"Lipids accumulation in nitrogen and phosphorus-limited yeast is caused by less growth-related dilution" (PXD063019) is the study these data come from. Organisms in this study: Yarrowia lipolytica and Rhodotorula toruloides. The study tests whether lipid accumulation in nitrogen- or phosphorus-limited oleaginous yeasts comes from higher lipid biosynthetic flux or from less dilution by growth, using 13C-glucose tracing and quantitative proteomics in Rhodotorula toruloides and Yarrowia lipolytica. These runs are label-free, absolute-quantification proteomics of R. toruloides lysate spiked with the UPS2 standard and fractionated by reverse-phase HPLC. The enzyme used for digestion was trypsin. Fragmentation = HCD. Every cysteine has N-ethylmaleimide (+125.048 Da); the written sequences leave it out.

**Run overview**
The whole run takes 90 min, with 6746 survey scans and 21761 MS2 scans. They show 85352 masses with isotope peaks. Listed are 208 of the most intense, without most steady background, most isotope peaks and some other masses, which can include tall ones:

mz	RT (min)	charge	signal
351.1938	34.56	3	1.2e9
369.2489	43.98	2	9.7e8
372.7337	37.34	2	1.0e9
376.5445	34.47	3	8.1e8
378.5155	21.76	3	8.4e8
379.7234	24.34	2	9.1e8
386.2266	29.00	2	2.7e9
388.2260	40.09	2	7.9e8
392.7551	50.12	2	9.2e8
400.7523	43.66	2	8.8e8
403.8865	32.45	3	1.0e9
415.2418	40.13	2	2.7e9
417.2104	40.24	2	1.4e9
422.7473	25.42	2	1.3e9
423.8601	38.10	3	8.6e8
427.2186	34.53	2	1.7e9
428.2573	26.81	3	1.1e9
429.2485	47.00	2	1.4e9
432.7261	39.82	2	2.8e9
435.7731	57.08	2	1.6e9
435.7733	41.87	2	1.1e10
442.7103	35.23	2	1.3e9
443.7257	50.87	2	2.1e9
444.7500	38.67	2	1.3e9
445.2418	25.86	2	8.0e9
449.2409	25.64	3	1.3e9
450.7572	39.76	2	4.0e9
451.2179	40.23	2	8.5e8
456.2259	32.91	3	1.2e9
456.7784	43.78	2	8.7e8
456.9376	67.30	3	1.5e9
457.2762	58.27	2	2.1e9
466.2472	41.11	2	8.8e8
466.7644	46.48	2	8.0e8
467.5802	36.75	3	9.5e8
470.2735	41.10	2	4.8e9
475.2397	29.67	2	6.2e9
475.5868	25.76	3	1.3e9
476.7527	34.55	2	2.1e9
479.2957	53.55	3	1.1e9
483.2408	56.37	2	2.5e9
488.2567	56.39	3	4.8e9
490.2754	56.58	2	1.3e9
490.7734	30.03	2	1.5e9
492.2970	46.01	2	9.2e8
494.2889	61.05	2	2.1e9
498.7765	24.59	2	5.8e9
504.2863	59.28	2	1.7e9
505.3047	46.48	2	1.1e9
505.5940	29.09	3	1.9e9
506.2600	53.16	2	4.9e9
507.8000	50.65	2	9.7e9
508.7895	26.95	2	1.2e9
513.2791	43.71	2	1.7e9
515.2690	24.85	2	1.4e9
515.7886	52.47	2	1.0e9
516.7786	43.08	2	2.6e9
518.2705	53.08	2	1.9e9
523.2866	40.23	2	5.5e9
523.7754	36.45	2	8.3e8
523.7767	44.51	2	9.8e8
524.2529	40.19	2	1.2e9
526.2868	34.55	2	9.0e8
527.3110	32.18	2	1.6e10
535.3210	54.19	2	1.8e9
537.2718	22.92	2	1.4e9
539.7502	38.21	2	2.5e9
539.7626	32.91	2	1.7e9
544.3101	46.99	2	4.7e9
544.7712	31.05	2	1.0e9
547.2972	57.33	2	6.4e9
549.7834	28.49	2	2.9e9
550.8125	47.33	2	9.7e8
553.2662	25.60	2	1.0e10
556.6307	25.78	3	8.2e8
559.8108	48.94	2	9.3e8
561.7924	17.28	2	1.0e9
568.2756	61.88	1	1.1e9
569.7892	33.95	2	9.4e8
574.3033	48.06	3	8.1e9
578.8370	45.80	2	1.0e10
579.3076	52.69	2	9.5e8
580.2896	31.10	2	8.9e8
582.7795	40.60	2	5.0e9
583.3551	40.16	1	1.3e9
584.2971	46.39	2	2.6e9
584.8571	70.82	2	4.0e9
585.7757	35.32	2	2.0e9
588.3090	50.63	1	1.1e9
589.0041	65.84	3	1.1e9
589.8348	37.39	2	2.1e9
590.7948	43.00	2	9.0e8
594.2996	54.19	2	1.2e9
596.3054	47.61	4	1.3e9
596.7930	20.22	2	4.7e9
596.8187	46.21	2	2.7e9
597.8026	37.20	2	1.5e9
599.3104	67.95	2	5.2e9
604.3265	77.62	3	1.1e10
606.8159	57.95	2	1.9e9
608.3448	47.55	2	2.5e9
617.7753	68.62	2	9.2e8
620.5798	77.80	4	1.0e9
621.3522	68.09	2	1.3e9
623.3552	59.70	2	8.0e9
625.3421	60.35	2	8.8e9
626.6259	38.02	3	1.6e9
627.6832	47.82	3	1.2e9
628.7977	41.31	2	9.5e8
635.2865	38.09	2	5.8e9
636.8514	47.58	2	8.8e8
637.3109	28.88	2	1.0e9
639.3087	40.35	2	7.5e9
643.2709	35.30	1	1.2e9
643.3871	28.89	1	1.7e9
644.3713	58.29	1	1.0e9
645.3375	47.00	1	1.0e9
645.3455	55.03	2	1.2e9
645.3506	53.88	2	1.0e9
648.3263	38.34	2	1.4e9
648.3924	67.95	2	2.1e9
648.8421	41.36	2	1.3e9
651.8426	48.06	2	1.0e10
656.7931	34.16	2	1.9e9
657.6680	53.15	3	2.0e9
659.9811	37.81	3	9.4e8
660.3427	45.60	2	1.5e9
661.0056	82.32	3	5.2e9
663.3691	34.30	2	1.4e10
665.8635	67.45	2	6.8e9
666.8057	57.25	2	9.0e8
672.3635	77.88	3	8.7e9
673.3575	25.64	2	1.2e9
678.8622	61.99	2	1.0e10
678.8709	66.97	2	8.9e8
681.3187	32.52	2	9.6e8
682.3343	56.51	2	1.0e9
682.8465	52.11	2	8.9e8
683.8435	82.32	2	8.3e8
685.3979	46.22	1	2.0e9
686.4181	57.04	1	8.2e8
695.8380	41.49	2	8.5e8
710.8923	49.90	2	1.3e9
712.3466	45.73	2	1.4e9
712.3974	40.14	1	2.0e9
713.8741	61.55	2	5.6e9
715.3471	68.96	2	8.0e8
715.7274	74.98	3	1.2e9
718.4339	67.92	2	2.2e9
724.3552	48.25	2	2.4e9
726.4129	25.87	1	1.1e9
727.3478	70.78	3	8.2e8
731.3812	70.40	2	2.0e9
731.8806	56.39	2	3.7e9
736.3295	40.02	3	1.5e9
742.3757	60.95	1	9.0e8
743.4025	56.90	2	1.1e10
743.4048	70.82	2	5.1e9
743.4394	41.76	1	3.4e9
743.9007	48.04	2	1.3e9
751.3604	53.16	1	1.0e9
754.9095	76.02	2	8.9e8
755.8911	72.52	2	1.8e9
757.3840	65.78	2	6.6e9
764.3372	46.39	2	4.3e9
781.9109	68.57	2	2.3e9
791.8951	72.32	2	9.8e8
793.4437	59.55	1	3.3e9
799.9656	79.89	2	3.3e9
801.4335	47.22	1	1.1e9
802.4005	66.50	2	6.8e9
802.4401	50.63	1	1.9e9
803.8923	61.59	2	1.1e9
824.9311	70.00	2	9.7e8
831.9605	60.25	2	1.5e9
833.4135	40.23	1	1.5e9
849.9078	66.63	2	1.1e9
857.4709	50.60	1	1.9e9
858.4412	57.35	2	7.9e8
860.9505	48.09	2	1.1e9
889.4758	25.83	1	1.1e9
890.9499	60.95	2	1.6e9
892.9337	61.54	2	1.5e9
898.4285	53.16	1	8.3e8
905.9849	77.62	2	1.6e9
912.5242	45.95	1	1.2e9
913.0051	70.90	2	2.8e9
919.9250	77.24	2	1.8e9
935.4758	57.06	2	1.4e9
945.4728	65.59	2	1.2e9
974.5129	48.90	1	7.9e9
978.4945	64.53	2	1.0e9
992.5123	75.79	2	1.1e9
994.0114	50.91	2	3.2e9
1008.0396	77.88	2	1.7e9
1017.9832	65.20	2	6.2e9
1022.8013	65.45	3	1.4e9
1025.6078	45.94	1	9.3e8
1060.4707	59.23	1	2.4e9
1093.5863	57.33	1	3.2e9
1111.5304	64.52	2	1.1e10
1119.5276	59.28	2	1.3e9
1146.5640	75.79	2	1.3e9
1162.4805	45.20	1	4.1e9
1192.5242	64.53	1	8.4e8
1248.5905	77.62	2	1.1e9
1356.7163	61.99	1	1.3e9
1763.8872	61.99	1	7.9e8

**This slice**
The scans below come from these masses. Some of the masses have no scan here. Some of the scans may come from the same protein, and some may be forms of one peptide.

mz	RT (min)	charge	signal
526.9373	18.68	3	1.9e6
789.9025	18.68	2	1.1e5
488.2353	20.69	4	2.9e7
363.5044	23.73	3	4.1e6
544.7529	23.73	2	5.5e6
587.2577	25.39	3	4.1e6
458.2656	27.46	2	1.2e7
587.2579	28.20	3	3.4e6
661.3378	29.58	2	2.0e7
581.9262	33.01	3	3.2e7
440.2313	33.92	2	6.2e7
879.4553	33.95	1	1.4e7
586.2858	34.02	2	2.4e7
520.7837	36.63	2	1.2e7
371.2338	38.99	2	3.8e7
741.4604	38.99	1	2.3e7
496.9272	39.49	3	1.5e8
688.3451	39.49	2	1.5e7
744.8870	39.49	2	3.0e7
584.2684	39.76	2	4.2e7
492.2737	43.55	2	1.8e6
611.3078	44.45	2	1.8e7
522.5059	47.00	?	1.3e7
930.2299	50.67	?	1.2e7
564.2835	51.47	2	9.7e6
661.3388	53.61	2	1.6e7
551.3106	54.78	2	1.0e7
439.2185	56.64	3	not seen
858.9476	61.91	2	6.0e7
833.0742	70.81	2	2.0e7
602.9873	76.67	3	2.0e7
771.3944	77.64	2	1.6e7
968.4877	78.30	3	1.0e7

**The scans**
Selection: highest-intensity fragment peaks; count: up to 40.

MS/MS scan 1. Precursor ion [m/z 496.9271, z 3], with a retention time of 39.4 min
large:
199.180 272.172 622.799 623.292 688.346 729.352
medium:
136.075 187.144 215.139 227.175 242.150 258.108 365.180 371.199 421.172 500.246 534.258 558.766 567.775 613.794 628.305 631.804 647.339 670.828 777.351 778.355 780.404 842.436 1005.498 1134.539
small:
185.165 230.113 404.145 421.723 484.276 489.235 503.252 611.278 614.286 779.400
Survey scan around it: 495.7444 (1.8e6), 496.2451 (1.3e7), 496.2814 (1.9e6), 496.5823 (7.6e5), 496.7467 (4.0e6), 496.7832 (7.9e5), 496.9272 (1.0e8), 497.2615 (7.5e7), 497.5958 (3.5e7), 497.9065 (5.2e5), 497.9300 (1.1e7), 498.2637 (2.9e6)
Leading candidate: ILQEYITQESHK
Confidence: 0.99
Not ruled out: none found
Ion assignments: 622.799 -> y10-H2O 2+ | 729.352 -> y6 | 623.292 -> y10-NH3 2+ | 199.180 -> a2 | 688.346 -> y11 2+ | 1005.498 -> y8 | 631.804 -> y10 2+ | 187.144 -> internal IT-CO | 1134.539 -> y9 | 842.436 -> y7 | 227.175 -> b2 | 628.305 -> y5 | 242.150 -> internal LQ | 567.775 -> y9 2+ | 136.075 -> Imm-Y | 258.108 -> internal QE | 500.246 -> y4 | 558.766 -> y9-H2O 2+ | 534.258 -> internal LQEY | 215.139 -> internal IT | 647.339 -> b5 | 421.172 -> internal QEY | 365.180 -> y6 2+ | 503.252 -> y8 2+ | 611.278 -> y5-NH3 | 230.113 -> internal TQ | 421.723 -> y7 2+ | 484.276 -> b4

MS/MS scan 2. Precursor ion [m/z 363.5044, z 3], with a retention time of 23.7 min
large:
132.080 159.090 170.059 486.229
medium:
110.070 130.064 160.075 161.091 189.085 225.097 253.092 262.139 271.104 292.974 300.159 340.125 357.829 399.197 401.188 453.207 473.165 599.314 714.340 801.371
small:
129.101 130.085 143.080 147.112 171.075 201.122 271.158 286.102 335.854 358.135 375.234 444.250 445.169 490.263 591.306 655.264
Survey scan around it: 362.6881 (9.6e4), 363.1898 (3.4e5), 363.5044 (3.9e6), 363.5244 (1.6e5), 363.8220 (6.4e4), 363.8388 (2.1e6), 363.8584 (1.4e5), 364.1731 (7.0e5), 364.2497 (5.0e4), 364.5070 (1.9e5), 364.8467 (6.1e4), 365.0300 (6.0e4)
Leading candidate: WTSDLSHDK
Confidence: 0.99
Not ruled out: none found
Ion assignments: 159.090 -> Imm-W | 486.229 -> y4 | 714.340 -> y6 | 110.070 -> Imm-H | 399.197 -> y3 | 262.139 -> y2 | 225.097 -> internal SH | 599.314 -> y5 | 340.125 -> internal SHD | 801.371 -> y7 | 253.092 -> internal HD | 161.091 -> internal TS-CO | 401.188 -> y7 2+ | 357.829 -> prec-NH3 3+ | 300.159 -> y5 2+ | 189.085 -> internal TS | 453.207 -> internal DLSH | 201.122 -> internal LS | 130.085 -> y1-NH3 | 171.075 -> internal TS-H2O | 147.112 -> y1 | 129.101 -> y1-H2O

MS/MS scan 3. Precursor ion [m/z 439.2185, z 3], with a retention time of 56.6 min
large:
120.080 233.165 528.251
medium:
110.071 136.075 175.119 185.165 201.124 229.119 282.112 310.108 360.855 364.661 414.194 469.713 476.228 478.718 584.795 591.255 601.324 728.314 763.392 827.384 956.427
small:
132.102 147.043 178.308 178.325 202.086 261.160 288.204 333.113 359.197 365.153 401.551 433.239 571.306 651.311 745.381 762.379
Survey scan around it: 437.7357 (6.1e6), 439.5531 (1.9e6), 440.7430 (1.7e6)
Leading candidate: FIVEVHDWDR
Confidence: 0.99
Not ruled out: none found
Ion assignments: 120.080 -> Imm-F | 528.251 -> y8 2+ | 233.165 -> a2 | 728.314 -> y5 | 364.661 -> y5 2+ | 414.194 -> y6 2+ | 591.255 -> y4 | 827.384 -> y6 | 229.119 -> internal VE | 175.119 -> y1 | 956.427 -> y7 | 110.071 -> Imm-H | 201.124 -> internal VE-CO | 478.718 -> y7 2+ | 469.713 -> y7-H2O 2+ | 476.228 -> y3 | 584.795 -> y9 2+ | 261.160 -> b2

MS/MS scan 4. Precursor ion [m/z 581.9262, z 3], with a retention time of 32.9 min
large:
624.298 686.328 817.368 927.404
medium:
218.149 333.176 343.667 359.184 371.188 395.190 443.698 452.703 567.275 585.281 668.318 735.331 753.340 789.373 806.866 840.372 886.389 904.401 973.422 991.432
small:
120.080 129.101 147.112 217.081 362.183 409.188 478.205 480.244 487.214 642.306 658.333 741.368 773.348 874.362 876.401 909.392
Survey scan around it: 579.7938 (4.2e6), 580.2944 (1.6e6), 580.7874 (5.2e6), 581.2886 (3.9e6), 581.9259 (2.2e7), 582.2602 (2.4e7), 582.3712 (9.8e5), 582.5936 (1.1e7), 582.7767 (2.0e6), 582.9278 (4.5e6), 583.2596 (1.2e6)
Leading candidate: MARPETMSSEGSFDAK
Confidence: 0.99
Not ruled out: none found
Ion assignments: 624.298 -> y6 | 686.328 -> b6 | 927.404 -> y9 | 817.368 -> b7 | 840.372 -> y8 | 753.340 -> y7 | 218.149 -> y2 | 668.318 -> b6-H2O | 904.401 -> b8 | 585.281 -> b5 | 789.373 -> a7 | 333.176 -> y3 | 991.432 -> b9 | 343.667 -> b6 2+ | 567.275 -> y5 | 735.331 -> y7-H2O | 452.703 -> b8 2+ | 973.422 -> b9-H2O | 886.389 -> b8-H2O | 806.866 -> y15 2+ | 359.184 -> b3 | 443.698 -> b8-H2O 2+ | 480.244 -> y4 | 658.333 -> a6 | 487.214 -> b9-H2O 2+ | 909.392 -> y9-H2O | 147.112 -> y1 | 409.188 -> b7 2+ | 217.081 -> internal SE | 129.101 -> y1-H2O | 120.080 -> Imm-F | 876.401 -> a8

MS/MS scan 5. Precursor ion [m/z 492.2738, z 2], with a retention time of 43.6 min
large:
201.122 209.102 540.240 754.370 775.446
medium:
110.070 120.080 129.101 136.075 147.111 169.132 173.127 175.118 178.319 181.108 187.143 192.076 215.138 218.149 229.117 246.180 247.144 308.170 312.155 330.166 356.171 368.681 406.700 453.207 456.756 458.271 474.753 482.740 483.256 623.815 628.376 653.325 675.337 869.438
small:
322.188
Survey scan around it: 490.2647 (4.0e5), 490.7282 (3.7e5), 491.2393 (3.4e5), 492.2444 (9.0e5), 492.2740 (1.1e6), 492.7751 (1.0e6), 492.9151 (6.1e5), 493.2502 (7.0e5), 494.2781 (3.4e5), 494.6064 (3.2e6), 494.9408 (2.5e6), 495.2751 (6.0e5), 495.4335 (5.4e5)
Leading candidate: AHFGLPSVR
Confidence: 0.98
Not ruled out: none found
Ion assignments: 775.446 -> y7 | 209.102 -> b2 | 628.376 -> y6 | 110.070 -> Imm-H | 456.756 -> y8 2+ | 175.118 -> y1 | 120.080 -> Imm-F | 458.271 -> y4 | 356.171 -> b3 | 181.108 -> a2
Likely interfering peptide: DLTISYDR, 2+, precursor 491.74. Ions: 229.117 -> b2 | 330.166 -> b3 | 453.207 -> y3 | 540.240 -> y4 | 653.325 -> y5 | 754.370 -> y6

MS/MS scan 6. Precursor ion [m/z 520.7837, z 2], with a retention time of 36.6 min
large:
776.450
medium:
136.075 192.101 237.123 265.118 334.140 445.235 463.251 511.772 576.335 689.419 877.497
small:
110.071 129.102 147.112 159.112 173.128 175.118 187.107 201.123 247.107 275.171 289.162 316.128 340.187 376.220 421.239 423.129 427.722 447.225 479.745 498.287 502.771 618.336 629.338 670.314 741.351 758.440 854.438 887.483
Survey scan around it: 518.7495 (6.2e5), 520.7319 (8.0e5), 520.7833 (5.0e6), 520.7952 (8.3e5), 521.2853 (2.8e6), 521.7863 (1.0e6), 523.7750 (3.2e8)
Leading candidate: YTSILSTQK
Confidence: 0.99
Not ruled out: none found
Ion assignments: 776.450 -> y7 | 136.075 -> Imm-Y | 237.123 -> a2 | 576.335 -> y5 | 877.497 -> y8 | 265.118 -> b2 | 463.251 -> y4 | 445.235 -> y4-H2O | 689.419 -> y6 | 334.140 -> b3-H2O | 247.107 -> b2-H2O | 376.220 -> y3 | 758.440 -> y7-H2O | 173.128 -> internal SI-CO | 147.112 -> y1 | 129.102 -> y1-H2O | 201.123 -> internal SI | 275.171 -> y2 | 447.225 -> b4-H2O

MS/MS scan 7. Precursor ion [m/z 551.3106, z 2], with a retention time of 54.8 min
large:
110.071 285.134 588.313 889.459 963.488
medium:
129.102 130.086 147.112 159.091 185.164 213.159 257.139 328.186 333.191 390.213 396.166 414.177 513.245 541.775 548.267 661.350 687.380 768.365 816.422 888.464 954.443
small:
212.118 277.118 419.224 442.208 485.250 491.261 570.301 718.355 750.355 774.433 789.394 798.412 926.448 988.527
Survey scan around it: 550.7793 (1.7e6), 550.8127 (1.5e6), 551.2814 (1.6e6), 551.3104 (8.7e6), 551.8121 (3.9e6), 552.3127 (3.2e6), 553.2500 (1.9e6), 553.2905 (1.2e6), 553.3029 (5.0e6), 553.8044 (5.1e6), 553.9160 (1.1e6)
Leading candidate: LVDILEANSK
Confidence: 0.99
Not ruled out: none found
Ion assignments: 889.459 -> y8 | 185.164 -> a2 | 147.112 -> y1 | 213.159 -> b2 | 661.350 -> y6 | 328.186 -> b3 | 129.102 -> y1-H2O | 130.086 -> y1-NH3 | 548.267 -> y5 | 774.433 -> y7 | 988.527 -> y9 | 419.224 -> y4

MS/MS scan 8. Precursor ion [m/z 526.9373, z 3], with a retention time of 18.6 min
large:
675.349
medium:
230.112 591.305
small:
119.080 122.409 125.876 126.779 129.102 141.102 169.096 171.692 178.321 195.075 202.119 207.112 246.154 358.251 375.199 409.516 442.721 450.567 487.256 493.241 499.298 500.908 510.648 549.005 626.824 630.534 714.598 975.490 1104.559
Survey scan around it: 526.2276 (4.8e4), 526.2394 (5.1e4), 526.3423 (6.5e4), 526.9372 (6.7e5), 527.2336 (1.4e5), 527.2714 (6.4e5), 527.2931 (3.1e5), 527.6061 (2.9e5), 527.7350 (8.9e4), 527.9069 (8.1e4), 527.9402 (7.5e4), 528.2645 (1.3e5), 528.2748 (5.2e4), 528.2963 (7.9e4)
Leading candidate: TQPAPVPQNRDEAR
Confidence: 0.90
Not ruled out: none found
Ion assignments: 675.349 -> y12 2+ | 591.305 -> y10 2+ | 230.112 -> b2 | 493.241 -> y8 2+ | 626.824 -> y11 2+ | 246.154 -> y2 | 450.567 -> y12 3+ | 375.199 -> y3 | 202.119 -> a2 | 141.102 -> internal PA-CO | 169.096 -> internal PA

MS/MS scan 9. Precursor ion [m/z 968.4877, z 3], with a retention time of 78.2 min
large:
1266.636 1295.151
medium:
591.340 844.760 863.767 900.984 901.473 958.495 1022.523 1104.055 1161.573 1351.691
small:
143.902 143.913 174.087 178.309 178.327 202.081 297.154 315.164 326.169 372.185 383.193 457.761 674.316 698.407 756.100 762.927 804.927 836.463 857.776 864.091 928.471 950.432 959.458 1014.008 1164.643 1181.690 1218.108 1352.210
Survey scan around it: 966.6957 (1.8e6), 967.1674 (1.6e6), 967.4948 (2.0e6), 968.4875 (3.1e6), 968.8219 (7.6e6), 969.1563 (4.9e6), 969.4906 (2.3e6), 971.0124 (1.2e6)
Leading candidate: NSLGPLDYQDEFETIPAVGGGTITRPR
Confidence: 0.99
Not ruled out: none found
Ion assignments: 1295.151 -> y24 2+ | 1266.636 -> y23 2+ | 1104.055 -> y20 2+ | 1161.573 -> y21 2+ | 958.495 -> y18 2+ | 863.767 -> y24 3+ | 1022.523 -> y19 2+ | 591.340 -> y12 2+ | 900.984 -> y17 2+ | 1351.691 -> y25 2+ | 315.164 -> b3 | 202.081 -> b2 | 297.154 -> b3-H2O | 1218.108 -> y22 2+ | 836.463 -> y16 2+ | 457.761 -> y9 2+ | 698.407 -> y14 2+ | 762.927 -> y15 2+ | 372.185 -> b4 | 1014.008 -> y19-NH3 2+ | 174.087 -> a2 | 326.169 -> internal PLD | 383.193 -> internal GPLD | 1164.643 -> y12-NH3

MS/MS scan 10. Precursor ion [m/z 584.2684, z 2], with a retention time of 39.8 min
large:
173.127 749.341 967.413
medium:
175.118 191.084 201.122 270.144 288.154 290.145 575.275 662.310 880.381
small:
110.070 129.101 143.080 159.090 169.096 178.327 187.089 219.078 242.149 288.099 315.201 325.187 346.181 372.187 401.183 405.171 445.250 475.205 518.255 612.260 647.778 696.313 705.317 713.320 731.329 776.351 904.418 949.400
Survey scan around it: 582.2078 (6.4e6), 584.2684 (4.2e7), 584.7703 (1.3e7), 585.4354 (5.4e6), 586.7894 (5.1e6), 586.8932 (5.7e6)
Leading candidate: SLSMSSGLDDR
Confidence: 0.99
Not ruled out: none found
Ion assignments: 967.413 -> y9 | 173.127 -> a2 | 749.341 -> y7 | 662.310 -> y6 | 201.122 -> b2 | 880.381 -> y8 | 288.154 -> b3 | 290.145 -> y2 | 270.144 -> b3-H2O | 575.275 -> y5 | 175.118 -> y1 | 191.084 -> internal SM-CO | 219.078 -> internal SM | 949.400 -> y9-H2O | 475.205 -> y9-H2O 2+ | 731.329 -> y7-H2O | 405.171 -> y3 | 518.255 -> y4 | 401.183 -> b4-H2O

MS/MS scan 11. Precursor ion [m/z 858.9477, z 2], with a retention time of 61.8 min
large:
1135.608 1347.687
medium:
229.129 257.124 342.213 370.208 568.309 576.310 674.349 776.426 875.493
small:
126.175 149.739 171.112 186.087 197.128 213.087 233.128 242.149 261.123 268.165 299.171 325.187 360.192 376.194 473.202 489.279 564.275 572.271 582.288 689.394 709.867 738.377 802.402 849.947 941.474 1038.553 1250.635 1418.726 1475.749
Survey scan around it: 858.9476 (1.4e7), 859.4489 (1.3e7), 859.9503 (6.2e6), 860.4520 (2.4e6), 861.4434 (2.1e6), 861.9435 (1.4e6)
Leading candidate: IGAGAPDPYVSISISNR
Confidence: 0.99
Not ruled out: none found
Ion assignments: 1347.687 -> y12 | 1135.608 -> y10 | 257.124 -> internal GAGA | 674.349 -> y12 2+ | 776.426 -> y7 | 342.213 -> a5 | 568.309 -> y10 2+ | 370.208 -> b5 | 875.493 -> y8 | 576.310 -> y5 | 1250.635 -> y11 | 213.087 -> internal PD | 299.171 -> b4 | 376.194 -> y3 | 582.288 -> b7 | 709.867 -> y13 2+ | 1038.553 -> y9 | 572.271 -> internal PDPYV | 689.394 -> y6 | 186.087 -> internal GAG | 171.112 -> b2 | 1418.726 -> y13 | 473.202 -> internal PDPY | 1475.749 -> y14 | 849.947 -> prec-H2O 2+ | 941.474 -> b10 | 360.192 -> internal PYV | 261.123 -> internal PY | 233.128 -> internal PY-CO | 489.279 -> y4 | 802.402 -> y16 2+ | 242.149 -> b3 | 738.377 -> y14 2+ | 564.275 -> b7-H2O

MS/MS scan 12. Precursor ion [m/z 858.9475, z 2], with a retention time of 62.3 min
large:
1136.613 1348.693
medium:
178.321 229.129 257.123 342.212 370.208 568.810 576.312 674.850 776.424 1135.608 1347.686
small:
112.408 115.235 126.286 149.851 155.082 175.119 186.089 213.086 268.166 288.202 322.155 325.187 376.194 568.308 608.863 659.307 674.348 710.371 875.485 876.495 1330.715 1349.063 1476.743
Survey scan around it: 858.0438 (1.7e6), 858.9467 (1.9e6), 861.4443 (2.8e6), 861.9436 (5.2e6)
Same precursor as scan 11 and at about the same time. The peaks in common include scan 11's y3, y5, y7, y8, y10, y10 2+, y12 and y12 2+.
Leading candidate: IGAGAPDPYVSISISNR
Confidence: 0.90
Not ruled out: none found
Ion assignments: 257.123 -> internal GAGA | 1135.608 -> y10 | 1347.686 -> y12 | 342.212 -> a5 | 776.424 -> y7 | 370.208 -> b5 | 576.312 -> y5 | 568.308 -> y10 2+ | 674.348 -> y12 2+ | 875.485 -> y8 | 659.307 -> internal PDPYVS | 376.194 -> y3 | 175.119 -> y1 | 186.089 -> internal GAG

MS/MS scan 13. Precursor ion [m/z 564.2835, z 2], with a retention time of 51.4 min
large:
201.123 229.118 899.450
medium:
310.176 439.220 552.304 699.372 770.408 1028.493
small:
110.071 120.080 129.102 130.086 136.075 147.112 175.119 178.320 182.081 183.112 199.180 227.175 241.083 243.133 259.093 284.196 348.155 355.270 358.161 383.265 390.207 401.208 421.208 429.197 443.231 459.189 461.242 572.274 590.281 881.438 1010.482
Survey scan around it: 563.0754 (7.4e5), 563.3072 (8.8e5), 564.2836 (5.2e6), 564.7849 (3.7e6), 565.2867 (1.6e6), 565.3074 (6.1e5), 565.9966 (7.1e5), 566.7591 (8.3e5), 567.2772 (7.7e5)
Leading candidate: VEEAFLEYK
Confidence: 0.99
Not ruled out: none found
Ion assignments: 899.450 -> y7 | 201.123 -> a2 | 229.118 -> b2 | 1028.493 -> y8 | 770.408 -> y6 | 699.372 -> y5 | 310.176 -> y2 | 552.304 -> y4 | 439.220 -> y3 | 881.438 -> y7-H2O | 1010.482 -> y8-H2O | 358.161 -> b3 | 120.080 -> Imm-F | 421.208 -> y3-H2O | 147.112 -> y1 | 129.102 -> y1-H2O | 136.075 -> Imm-Y | 429.197 -> b4 | 348.155 -> internal EAF | 461.242 -> internal EAFL | 259.093 -> internal EE | 243.133 -> internal LE | 241.083 -> internal EE-H2O | 130.086 -> y1-NH3

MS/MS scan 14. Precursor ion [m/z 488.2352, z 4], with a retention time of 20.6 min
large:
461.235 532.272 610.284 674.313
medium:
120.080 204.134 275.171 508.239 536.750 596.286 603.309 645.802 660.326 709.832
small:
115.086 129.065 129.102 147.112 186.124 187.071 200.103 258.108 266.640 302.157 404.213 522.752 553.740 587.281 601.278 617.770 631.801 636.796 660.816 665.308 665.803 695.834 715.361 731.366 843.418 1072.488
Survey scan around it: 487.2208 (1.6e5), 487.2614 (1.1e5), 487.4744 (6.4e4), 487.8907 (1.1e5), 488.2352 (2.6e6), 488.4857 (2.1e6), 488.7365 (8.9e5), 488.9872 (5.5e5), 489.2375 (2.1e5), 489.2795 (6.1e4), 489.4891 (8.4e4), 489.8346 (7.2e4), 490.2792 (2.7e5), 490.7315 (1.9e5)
Leading candidate: no peptide assigned

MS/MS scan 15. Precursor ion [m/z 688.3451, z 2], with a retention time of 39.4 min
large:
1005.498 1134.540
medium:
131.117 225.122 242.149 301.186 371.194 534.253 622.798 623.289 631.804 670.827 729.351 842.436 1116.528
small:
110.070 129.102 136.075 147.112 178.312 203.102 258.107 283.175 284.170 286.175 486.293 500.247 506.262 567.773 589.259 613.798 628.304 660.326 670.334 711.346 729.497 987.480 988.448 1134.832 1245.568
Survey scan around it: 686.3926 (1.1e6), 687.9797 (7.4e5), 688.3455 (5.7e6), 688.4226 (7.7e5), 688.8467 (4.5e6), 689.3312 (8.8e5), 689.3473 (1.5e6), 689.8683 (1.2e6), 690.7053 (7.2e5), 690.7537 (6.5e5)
Against scan 1, this peptide measures about 113.08 Da lighter. The two peak together, so the shorter may have broken off the longer in the ion source. Shared peaks include that scan's y4, y5, y6, y7, y9, y9 2+ and y10 2+. Shifted by that mass: that scan's b4 to 371.194 (b3 here), b5 to 534.253 (b4 here).
Leading candidate: LQEYITQESHK
Confidence: 0.99
Not ruled out: none found
Ion assignments: 1134.540 -> y9 | 1005.498 -> b8 | 242.149 -> b2 | 729.351 -> y6 | 371.194 -> b3 | 842.436 -> y7 | 1116.528 -> y9-H2O | 225.122 -> b2-NH3 | 622.798 -> y10-H2O 2+ | 623.289 -> y10-NH3 2+ | 631.804 -> y10 2+ | 534.253 -> b4 | 628.304 -> y5 | 567.773 -> y9 2+ | 284.170 -> y2 | 110.070 -> Imm-H | 147.112 -> y1 | 500.247 -> y4 | 258.107 -> internal QE | 987.480 -> b8-H2O | 988.448 -> b8-NH3 | 711.346 -> y6-H2O | 136.075 -> Imm-Y | 506.262 -> a4 | 1245.568 -> y10-NH3 | 129.102 -> y1-H2O

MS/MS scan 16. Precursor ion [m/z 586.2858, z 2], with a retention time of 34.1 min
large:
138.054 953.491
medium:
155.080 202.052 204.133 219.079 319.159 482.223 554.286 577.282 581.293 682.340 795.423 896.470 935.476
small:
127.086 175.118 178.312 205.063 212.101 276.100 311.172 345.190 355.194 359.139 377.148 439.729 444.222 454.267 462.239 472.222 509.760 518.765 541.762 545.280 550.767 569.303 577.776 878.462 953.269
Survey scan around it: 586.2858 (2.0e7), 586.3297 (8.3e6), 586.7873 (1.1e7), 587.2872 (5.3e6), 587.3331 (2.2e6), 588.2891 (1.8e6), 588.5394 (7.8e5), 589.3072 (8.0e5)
Leading candidate: AM(+15.99)GTITVYDGK
Confidence: 0.99
Not ruled out: none found
Ion assignments: 953.491 -> y9 | 682.340 -> y6 | 554.286 -> prec-CH4SO 2+ | 795.423 -> y7 | 482.223 -> y4 | 219.079 -> b2 | 204.133 -> y2 | 581.293 -> y5 | 935.476 -> y9-H2O | 155.080 -> b2-CH4SO | 577.282 -> prec-H2O 2+ | 896.470 -> y8 | 319.159 -> y3 | 541.762 -> y10-H2O 2+ | 550.767 -> y10 2+ | 205.063 -> internal M(+15.99)G | 276.100 -> b3 | 518.765 -> y10-CH4SO 2+ | 577.776 -> prec-NH3 2+ | 359.139 -> b4-H2O | 377.148 -> b4 | 212.101 -> b3-CH4SO | 439.729 -> y8-H2O 2+ | 878.462 -> y8-H2O | 472.222 -> b5-H2O

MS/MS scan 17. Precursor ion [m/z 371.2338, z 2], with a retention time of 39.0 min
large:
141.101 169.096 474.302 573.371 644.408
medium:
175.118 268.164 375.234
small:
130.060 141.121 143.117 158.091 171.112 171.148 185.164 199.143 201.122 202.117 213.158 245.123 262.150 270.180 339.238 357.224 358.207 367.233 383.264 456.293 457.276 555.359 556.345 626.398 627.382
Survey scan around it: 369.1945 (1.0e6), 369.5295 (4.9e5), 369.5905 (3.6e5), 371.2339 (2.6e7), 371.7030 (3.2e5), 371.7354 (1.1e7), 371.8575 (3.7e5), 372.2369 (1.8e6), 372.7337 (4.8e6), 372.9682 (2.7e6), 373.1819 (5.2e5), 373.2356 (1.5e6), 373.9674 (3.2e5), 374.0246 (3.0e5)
Leading candidate: PAVVISR
Confidence: 0.99
Not ruled out: none found
Ion assignments: 644.408 -> y6 | 573.371 -> y5 | 169.096 -> b2 | 141.101 -> a2 | 474.302 -> y4 | 375.234 -> y3 | 268.164 -> b3 | 175.118 -> y1 | 245.123 -> y2-NH3 | 358.207 -> y3-NH3 | 262.150 -> y2 | 270.180 -> internal AVV | 199.143 -> internal VV | 171.148 -> internal VV-CO | 158.091 -> y1-NH3 | 367.233 -> b4 | 555.359 -> y5-H2O | 171.112 -> internal AV | 185.164 -> internal VI-CO | 143.117 -> internal AV-CO | 626.398 -> y6-H2O | 457.276 -> y4-NH3 | 339.238 -> a4 | 201.122 -> internal IS | 556.345 -> y5-NH3 | 456.293 -> y4-H2O | 213.158 -> internal VI | 357.224 -> y3-H2O | 383.264 -> internal AVVI | 627.382 -> y6-NH3

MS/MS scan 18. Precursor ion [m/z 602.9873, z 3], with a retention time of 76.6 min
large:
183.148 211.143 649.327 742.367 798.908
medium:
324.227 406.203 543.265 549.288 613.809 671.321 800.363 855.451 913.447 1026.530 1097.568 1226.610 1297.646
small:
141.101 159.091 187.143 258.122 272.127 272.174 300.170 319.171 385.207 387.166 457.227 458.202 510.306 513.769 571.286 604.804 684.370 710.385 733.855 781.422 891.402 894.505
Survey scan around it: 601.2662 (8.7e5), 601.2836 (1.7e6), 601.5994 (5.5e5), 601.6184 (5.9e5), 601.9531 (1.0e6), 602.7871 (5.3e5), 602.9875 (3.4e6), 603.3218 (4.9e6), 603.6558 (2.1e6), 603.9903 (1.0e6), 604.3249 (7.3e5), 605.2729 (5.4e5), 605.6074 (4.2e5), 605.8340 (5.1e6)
Leading candidate: PLIWAEALIEQHSGSR
Confidence: 0.99
Not ruled out: none found
Ion assignments: 742.367 -> y13 2+ | 798.908 -> y14 2+ | 211.143 -> b2 | 183.148 -> a2 | 649.327 -> y12 2+ | 800.363 -> y7 | 913.447 -> y8 | 324.227 -> b3 | 613.809 -> y11 2+ | 855.451 -> y15 2+ | 543.265 -> y5 | 671.321 -> y6 | 1026.530 -> y9 | 1097.568 -> y10 | 1297.646 -> y12 | 549.288 -> y10 2+ | 406.203 -> y4 | 1226.610 -> y11 | 733.855 -> y13-NH3 2+ | 781.422 -> b7 | 894.505 -> b8 | 300.170 -> internal IW | 457.227 -> y8 2+ | 513.769 -> y9 2+ | 510.306 -> b4 | 159.091 -> Imm-W | 604.804 -> y11-H2O 2+ | 387.166 -> internal WAE | 458.202 -> internal WAEA | 258.122 -> internal WA | 272.174 -> internal IW-CO | 710.385 -> b6 | 319.171 -> y3 | 385.207 -> internal AEAL

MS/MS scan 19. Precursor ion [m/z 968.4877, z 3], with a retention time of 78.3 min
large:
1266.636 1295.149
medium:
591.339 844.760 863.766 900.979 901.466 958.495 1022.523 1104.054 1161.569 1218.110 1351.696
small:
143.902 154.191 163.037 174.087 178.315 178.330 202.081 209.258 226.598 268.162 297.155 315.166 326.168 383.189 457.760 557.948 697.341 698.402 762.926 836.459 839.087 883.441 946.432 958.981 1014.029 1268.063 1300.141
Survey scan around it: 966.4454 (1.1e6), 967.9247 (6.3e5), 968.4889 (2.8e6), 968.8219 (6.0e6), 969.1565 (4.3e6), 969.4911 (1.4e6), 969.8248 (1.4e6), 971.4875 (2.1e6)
Same precursor as scan 9 and at about the same time. The peaks in common include scan 9's y19 2+, y20 2+, y21 2+, y22 2+, y23 2+, y24 2+, y24 3+ and y25 2+.
Leading candidate: NSLGPLDYQDEFETIPAVGGGTITRPR
Confidence: 0.99
Not ruled out: none found
Ion assignments: 1295.149 -> y24 2+ | 1266.636 -> y23 2+ | 1161.569 -> y21 2+ | 1104.054 -> y20 2+ | 1022.523 -> y19 2+ | 591.339 -> y12 2+ | 863.766 -> y24 3+ | 958.495 -> y18 2+ | 901.466 -> y25 3+ | 900.979 -> y17 2+ | 1351.696 -> y25 2+ | 1218.110 -> y22 2+ | 202.081 -> b2 | 315.166 -> b3 | 762.926 -> y15 2+ | 326.168 -> internal PLD | 836.459 -> y16 2+ | 297.155 -> b3-H2O | 698.402 -> y14 2+ | 383.189 -> internal GPLD | 457.760 -> y9 2+ | 174.087 -> a2 | 268.162 -> internal LGP

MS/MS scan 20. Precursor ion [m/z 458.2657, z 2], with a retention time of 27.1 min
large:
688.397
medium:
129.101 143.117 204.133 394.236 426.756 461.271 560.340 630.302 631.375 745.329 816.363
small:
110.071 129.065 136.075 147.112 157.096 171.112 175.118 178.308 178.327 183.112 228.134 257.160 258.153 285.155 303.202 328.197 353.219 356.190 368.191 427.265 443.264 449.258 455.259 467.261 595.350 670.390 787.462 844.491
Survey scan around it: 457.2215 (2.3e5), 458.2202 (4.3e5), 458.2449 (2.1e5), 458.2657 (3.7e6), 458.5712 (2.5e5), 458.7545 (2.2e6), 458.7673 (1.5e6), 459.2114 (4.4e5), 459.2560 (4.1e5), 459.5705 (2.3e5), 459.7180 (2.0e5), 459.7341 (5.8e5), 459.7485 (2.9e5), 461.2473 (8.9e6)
Leading candidate: AGVGAVGTVGK
Confidence: 0.99
Not ruled out: none found
Ion assignments: 688.397 -> y8 | 461.271 -> y5 | 560.340 -> y6 | 631.375 -> y7 | 143.117 -> internal AV-CO | 204.133 -> y2 | 129.101 -> y1-H2O | 394.236 -> y9 2+ | 449.258 -> prec-H2O 2+ | 228.134 -> b3 | 787.462 -> y9 | 171.112 -> internal AV | 303.202 -> y3 | 328.197 -> a5 | 844.491 -> y10 | 356.190 -> b5 | 157.096 -> internal GV | 147.112 -> y1 | 285.155 -> b4 | 427.265 -> a6 | 257.160 -> a4 | 670.390 -> y8-H2O | 129.065 -> b2 | 443.264 -> y5-H2O | 455.259 -> b6

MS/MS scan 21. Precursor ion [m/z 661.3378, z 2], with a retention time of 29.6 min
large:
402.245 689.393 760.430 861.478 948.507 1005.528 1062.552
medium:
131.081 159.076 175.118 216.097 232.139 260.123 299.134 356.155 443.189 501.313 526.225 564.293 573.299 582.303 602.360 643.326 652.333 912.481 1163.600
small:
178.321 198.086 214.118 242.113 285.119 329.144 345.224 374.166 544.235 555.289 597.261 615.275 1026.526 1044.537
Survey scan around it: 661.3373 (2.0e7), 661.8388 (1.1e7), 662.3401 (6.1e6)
Leading candidate: SATGGSTASTVGLGR
Confidence: 0.99
Not ruled out: none found
Ion assignments: 1062.552 -> y12 | 689.393 -> y7 | 861.478 -> y9 | 760.430 -> y8 | 1005.528 -> y11 | 948.507 -> y10 | 402.245 -> y4 | 159.076 -> b2 | 1163.600 -> y13 | 131.081 -> a2 | 602.360 -> y6 | 652.333 -> prec-H2O 2+ | 573.299 -> y13-H2O 2+ | 232.139 -> y2 | 582.303 -> y13 2+ | 501.313 -> y5 | 260.123 -> b3 | 356.155 -> b5-H2O | 299.134 -> b4-H2O | 443.189 -> b6-H2O | 216.097 -> internal TGG | 175.118 -> y1 | 242.113 -> b3-H2O | 374.166 -> b5 | 1044.537 -> y12-H2O | 615.275 -> b8-H2O | 198.086 -> internal TGG-H2O | 544.235 -> b7-H2O | 345.224 -> y3

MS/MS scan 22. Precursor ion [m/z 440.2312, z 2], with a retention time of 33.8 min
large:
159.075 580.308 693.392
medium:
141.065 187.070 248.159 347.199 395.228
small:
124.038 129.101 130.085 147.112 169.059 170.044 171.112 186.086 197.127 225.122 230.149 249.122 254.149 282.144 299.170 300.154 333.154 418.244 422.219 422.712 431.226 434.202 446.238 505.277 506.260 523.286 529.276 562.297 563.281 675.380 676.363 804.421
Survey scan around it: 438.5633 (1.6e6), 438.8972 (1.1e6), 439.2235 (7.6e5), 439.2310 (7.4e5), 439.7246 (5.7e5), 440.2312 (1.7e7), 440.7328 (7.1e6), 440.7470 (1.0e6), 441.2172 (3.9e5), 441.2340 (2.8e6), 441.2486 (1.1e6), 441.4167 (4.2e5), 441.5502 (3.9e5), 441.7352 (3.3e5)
Leading candidate: GELGQFTK
Confidence: 0.99
Not ruled out: none found
Ion assignments: 693.392 -> y6 | 580.308 -> y5 | 159.075 -> a2 | 187.070 -> b2 | 395.228 -> y3 | 347.199 -> y6 2+ | 248.159 -> y2 | 299.170 -> internal LGQ | 147.112 -> y1 | 523.286 -> y4 | 186.086 -> internal GQ | 563.281 -> y5-NH3 | 130.085 -> y1-NH3 | 129.101 -> y1-H2O | 434.202 -> internal GQFT | 431.226 -> prec-H2O 2+ | 506.260 -> y4-NH3 | 675.380 -> y6-H2O | 300.154 -> b3 | 333.154 -> internal GQF | 171.112 -> internal LG | 230.149 -> y2-H2O | 562.297 -> y5-H2O | 446.238 -> internal LGQF | 505.277 -> y4-H2O | 249.122 -> internal FT | 804.421 -> y7-H2O | 282.144 -> b3-H2O | 676.363 -> y6-NH3 | 169.059 -> b2-H2O

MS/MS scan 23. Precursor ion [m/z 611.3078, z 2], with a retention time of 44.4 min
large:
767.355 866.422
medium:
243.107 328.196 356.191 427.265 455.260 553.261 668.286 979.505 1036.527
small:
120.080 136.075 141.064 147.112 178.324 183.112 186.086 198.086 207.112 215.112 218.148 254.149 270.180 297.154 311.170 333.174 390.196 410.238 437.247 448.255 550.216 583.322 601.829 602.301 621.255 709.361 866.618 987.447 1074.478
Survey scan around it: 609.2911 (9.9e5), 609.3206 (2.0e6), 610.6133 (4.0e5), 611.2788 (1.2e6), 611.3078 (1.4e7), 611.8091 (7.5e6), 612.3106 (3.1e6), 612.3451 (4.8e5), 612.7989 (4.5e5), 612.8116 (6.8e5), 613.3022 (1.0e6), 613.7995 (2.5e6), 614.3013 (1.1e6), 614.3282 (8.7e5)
Leading candidate: GGAGLVVDYGDAK
Confidence: 0.99
Not ruled out: none found
Ion assignments: 866.422 -> y8 | 767.355 -> y7 | 328.196 -> a5 | 668.286 -> y6 | 553.261 -> y5 | 356.191 -> b5 | 243.107 -> b4 | 427.265 -> a6 | 1036.527 -> y10 | 979.505 -> y9 | 455.260 -> b6 | 218.148 -> y2 | 602.301 -> prec-H2O 2+ | 390.196 -> y4 | 215.112 -> a4 | 186.086 -> b3 | 437.247 -> b6-H2O | 136.075 -> Imm-Y | 147.112 -> y1 | 333.174 -> y3 | 270.180 -> internal GLV

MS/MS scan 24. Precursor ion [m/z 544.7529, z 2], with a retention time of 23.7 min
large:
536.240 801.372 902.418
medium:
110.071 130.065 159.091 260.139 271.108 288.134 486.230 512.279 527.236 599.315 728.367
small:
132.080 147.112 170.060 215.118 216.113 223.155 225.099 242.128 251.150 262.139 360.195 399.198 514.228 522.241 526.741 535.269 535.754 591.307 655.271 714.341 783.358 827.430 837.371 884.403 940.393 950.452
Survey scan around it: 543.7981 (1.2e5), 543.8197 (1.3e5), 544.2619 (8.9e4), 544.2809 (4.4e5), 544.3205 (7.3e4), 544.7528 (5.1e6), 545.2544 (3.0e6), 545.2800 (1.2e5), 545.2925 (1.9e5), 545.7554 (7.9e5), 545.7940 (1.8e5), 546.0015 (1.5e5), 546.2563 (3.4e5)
The same neutral mass as scan 2, at another charge and at about the same time. Shared peaks include that scan's y1, y2, y3, y4, y5, y6 and y7.
Leading candidate: WTSDLSHDK
Confidence: 0.99
Not ruled out: none found
Ion assignments: 536.240 -> prec-NH3 2+ | 801.372 -> y7 | 902.418 -> y8 | 159.091 -> Imm-W | 288.134 -> b2 | 260.139 -> a2 | 599.315 -> y5 | 110.071 -> Imm-H | 486.230 -> y4 | 714.341 -> y6 | 399.198 -> y3 | 262.139 -> y2 | 535.754 -> prec-H2O 2+ | 783.358 -> y7-H2O | 147.112 -> y1 | 884.403 -> y8-H2O | 225.099 -> internal SH
Likely interfering peptide: M(+15.99)LVHTDVTR, 2+, precursor 544.28. Ions: 360.195 -> b3 | 591.307 -> y5 | 728.367 -> y6 | 827.430 -> y7

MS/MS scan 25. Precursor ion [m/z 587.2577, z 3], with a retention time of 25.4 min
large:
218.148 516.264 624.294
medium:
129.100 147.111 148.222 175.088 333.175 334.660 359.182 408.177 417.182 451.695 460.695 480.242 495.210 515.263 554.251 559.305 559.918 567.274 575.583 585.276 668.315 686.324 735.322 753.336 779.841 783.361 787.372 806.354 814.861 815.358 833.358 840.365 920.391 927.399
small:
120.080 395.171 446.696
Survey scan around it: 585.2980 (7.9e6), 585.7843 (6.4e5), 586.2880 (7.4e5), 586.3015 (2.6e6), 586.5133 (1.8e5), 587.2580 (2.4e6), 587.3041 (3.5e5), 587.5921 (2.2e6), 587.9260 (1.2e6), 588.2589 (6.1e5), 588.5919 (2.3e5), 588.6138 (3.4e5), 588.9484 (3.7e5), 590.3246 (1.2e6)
Against scan 4, this peptide measures about 15.99 Da heavier. Shared peaks include scan 4's y2, y3, y4, y5, y6, y7, y8 and y9. Moved by the same mass, divided by the ion's charge: that scan's b7 to 833.358, b7 2+ to 417.182, b8 to 920.391, b8 2+ to 460.695, y15 2+ to 814.861.
Leading candidate: MARPETM(+15.99)SSEGSFDAK
Confidence: 0.99
Not ruled out: none found
Ion assignments: 624.294 -> y6 | 218.148 -> y2 | 927.399 -> y9 | 753.336 -> y7 | 408.177 -> b7-H2O 2+ | 840.365 -> y8 | 686.324 -> b6 | 668.315 -> b6-H2O | 833.358 -> b7 | 585.276 -> b5 | 417.182 -> b7 2+ | 359.182 -> b3 | 333.175 -> y3 | 147.111 -> y1 | 735.322 -> y7-H2O | 175.088 -> a2 | 451.695 -> b8-H2O 2+ | 129.100 -> y1-H2O | 920.391 -> b8 | 495.210 -> b9-H2O 2+ | 814.861 -> y15 2+ | 480.242 -> y4 | 460.695 -> b8 2+ | 567.274 -> y5 | 334.660 -> b6-H2O 2+ | 120.080 -> Imm-F

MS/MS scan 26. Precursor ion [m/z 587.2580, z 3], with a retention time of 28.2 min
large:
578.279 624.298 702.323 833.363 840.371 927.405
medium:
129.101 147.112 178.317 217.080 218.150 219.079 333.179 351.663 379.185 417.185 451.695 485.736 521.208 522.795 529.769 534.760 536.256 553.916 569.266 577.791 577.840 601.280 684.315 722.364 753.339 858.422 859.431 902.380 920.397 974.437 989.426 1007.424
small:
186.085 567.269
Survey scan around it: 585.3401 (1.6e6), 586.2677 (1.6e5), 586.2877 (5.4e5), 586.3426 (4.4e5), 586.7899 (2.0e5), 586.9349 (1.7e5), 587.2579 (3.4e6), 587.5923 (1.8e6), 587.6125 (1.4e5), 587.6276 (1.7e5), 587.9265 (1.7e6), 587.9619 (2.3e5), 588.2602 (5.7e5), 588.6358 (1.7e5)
Same precursor as scan 25, but 3 min later. A modification may sit on another residue here, which would move the fragments between the two sites. Recurring here: that scan's y1, y2, y3, y5, y6, y7, y8 and y9.
Leading candidate: M(+15.99)ARPETMSSEGSFDAK
Confidence: 0.99
Not ruled out: none found
Ion assignments: 702.323 -> b6 | 624.298 -> y6 | 927.405 -> y9 | 833.363 -> b7 | 840.371 -> y8 | 753.339 -> y7 | 218.150 -> y2 | 684.315 -> b6-H2O | 920.397 -> b8 | 451.695 -> b8-H2O 2+ | 601.280 -> b5 | 351.663 -> b6 2+ | 417.185 -> b7 2+ | 902.380 -> b8-H2O | 129.101 -> y1-H2O | 1007.424 -> b9 | 333.179 -> y3 | 521.208 -> y10-NH3 2+ | 219.079 -> b2 | 147.112 -> y1 | 989.426 -> b9-H2O | 217.080 -> internal SE | 567.269 -> y5

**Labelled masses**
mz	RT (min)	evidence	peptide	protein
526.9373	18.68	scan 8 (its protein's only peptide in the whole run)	TQPAPVPQNRDEAR	Uncharacterized protein (A0A0K3CUV2) (rests on one peptide)
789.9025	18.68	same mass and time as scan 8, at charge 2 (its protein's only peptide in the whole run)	TQPAPVPQNRDEAR	Uncharacterized protein (A0A0K3CUV2) (rests on one peptide)
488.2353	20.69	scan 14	unknown	-
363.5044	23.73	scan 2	WTSDLSHDK	BY PROTMAP: gi|647396724|emb|CDR39189.1| RHTO0S04e02630g1_1 [Rhodosporidium toruloides] (A0A0K3CH50)
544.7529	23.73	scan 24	WTSDLSHDK	BY PROTMAP: gi|647396724|emb|CDR39189.1| RHTO0S04e02630g1_1 [Rhodosporidium toruloides] (A0A0K3CH50)
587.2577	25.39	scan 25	MARPETM(+15.99)SSEGSFDAK	BY PROTMAP: gi|647396724|emb|CDR39189.1| RHTO0S04e02630g1_1 [Rhodosporidium toruloides] (A0A0K3CH50)
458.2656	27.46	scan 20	AGVGAVGTVGK	BY PROTMAP: gi|647397055|emb|CDR39823.1| RHTO0S04e10198g1_1 [Rhodosporidium toruloides] (A0A0K3C7T5)
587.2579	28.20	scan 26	M(+15.99)ARPETMSSEGSFDAK	BY PROTMAP: gi|647396724|emb|CDR39189.1| RHTO0S04e02630g1_1 [Rhodosporidium toruloides] (A0A0K3CH50)
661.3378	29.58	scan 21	SATGGSTASTVGLGR	MDM34
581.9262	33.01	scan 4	MARPETMSSEGSFDAK	BY PROTMAP: gi|647396724|emb|CDR39189.1| RHTO0S04e02630g1_1 [Rhodosporidium toruloides] (A0A0K3CH50)
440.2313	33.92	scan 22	GELGQFTK	BY PROTMAP: gi|647397055|emb|CDR39823.1| RHTO0S04e10198g1_1 [Rhodosporidium toruloides] (A0A0K3C7T5)
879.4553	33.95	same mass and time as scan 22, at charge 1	GELGQFTK	BY PROTMAP: gi|647397055|emb|CDR39823.1| RHTO0S04e10198g1_1 [Rhodosporidium toruloides] (A0A0K3C7T5)
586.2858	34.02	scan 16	AM(+15.99)GTITVYDGK	BY PROTMAP: gi|647396724|emb|CDR39189.1| RHTO0S04e02630g1_1 [Rhodosporidium toruloides] (A0A0K3CH50)
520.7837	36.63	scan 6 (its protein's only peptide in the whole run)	YTSILSTQK	Conserved oligomeric Golgi complex subunit 2 (A0A0K3CC75) (rests on one peptide)
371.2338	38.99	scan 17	PAVVISR	BY PROTMAP: gi|647396724|emb|CDR39189.1| RHTO0S04e02630g1_1 [Rhodosporidium toruloides] (A0A0K3CH50)
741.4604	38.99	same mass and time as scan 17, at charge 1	PAVVISR	BY PROTMAP: gi|647396724|emb|CDR39189.1| RHTO0S04e02630g1_1 [Rhodosporidium toruloides] (A0A0K3CH50)
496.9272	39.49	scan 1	ILQEYITQESHK	RHTO0S01e05116g1_1 (A0A061ADQ5)
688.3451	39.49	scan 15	LQEYITQESHK	RHTO0S01e05116g1_1 (A0A061ADQ5)
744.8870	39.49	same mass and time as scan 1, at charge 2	ILQEYITQESHK	RHTO0S01e05116g1_1 (A0A061ADQ5)
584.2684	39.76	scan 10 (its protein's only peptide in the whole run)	SLSMSSGLDDR	Proteophosphoglycan ppg4 (A0A0K3CP82) (rests on one peptide)
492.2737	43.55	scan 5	AHFGLPSVR	RHTO0S01e05116g1_1 (A0A061ADQ5)
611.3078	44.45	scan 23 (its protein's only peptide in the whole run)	GGAGLVVDYGDAK	Protein arginine methyltransferase NDUFAF7 (A0A0K3C3Q9) (rests on one peptide)
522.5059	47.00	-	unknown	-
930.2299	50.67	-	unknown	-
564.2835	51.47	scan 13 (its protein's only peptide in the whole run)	VEEAFLEYK	ubiquitinyl hydrolase 1 (A0A2T0AF48) (rests on one peptide)
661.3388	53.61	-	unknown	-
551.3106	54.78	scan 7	LVDILEANSK	BY PROTMAP: gi|647397055|emb|CDR39823.1| RHTO0S04e10198g1_1 [Rhodosporidium toruloides] (A0A0K3C7T5)
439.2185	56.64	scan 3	FIVEVHDWDR	BY PROTMAP: gi|647397055|emb|CDR39823.1| RHTO0S04e10198g1_1 [Rhodosporidium toruloides] (A0A0K3C7T5)
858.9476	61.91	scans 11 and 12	IGAGAPDPYVSISISNR	BY PROTMAP: gi|647397055|emb|CDR39823.1| RHTO0S04e10198g1_1 [Rhodosporidium toruloides] (A0A0K3C7T5)
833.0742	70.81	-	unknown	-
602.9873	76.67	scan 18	PLIWAEALIEQHSGSR	RHTO0S01e05116g1_1 (A0A061ADQ5)
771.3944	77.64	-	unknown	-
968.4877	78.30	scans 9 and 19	NSLGPLDYQDEFETIPAVGGGTITRPR	MDM34

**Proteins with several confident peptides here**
- Scans 1, 5, 15 and 18: 4 peptides of RHTO0S01e05116g1_1 (RHTO0S_01e05116g, A0A061ADQ5). These scans cover residues 132-143, 277-292 and 360-368 of its 439 residues.
- Scans 2, 4, 16, 17, 24, 25 and 26: 4 peptides of BY PROTMAP: gi|647396724|emb|CDR39189.1| RHTO0S04e02630g1_1 [Rhodosporidium toruloides] (FGENESH: predicted gene_9.251, A0A0K3CH50). These scans cover residues 117-132, 276-282, 571-581 and 783-791 of its 1229 residues.
- Scans 3, 7, 11, 12, 20 and 22: 5 peptides of BY PROTMAP: gi|647397055|emb|CDR39823.1| RHTO0S04e10198g1_1 [Rhodosporidium toruloides] (FGENESH: predicted gene_1.416, A0A0K3C7T5). These scans cover residues 66-73, 490-506, 701-710, 1175-1184 and 1277-1287 of its 1553 residues.
- Scans 9, 19 and 21: 2 peptides of Mitochondrial distribution and morphology protein 34 (MDM34, A0A2T0A147). These scans cover residues 411-437 and 468-482 of its 838 residues.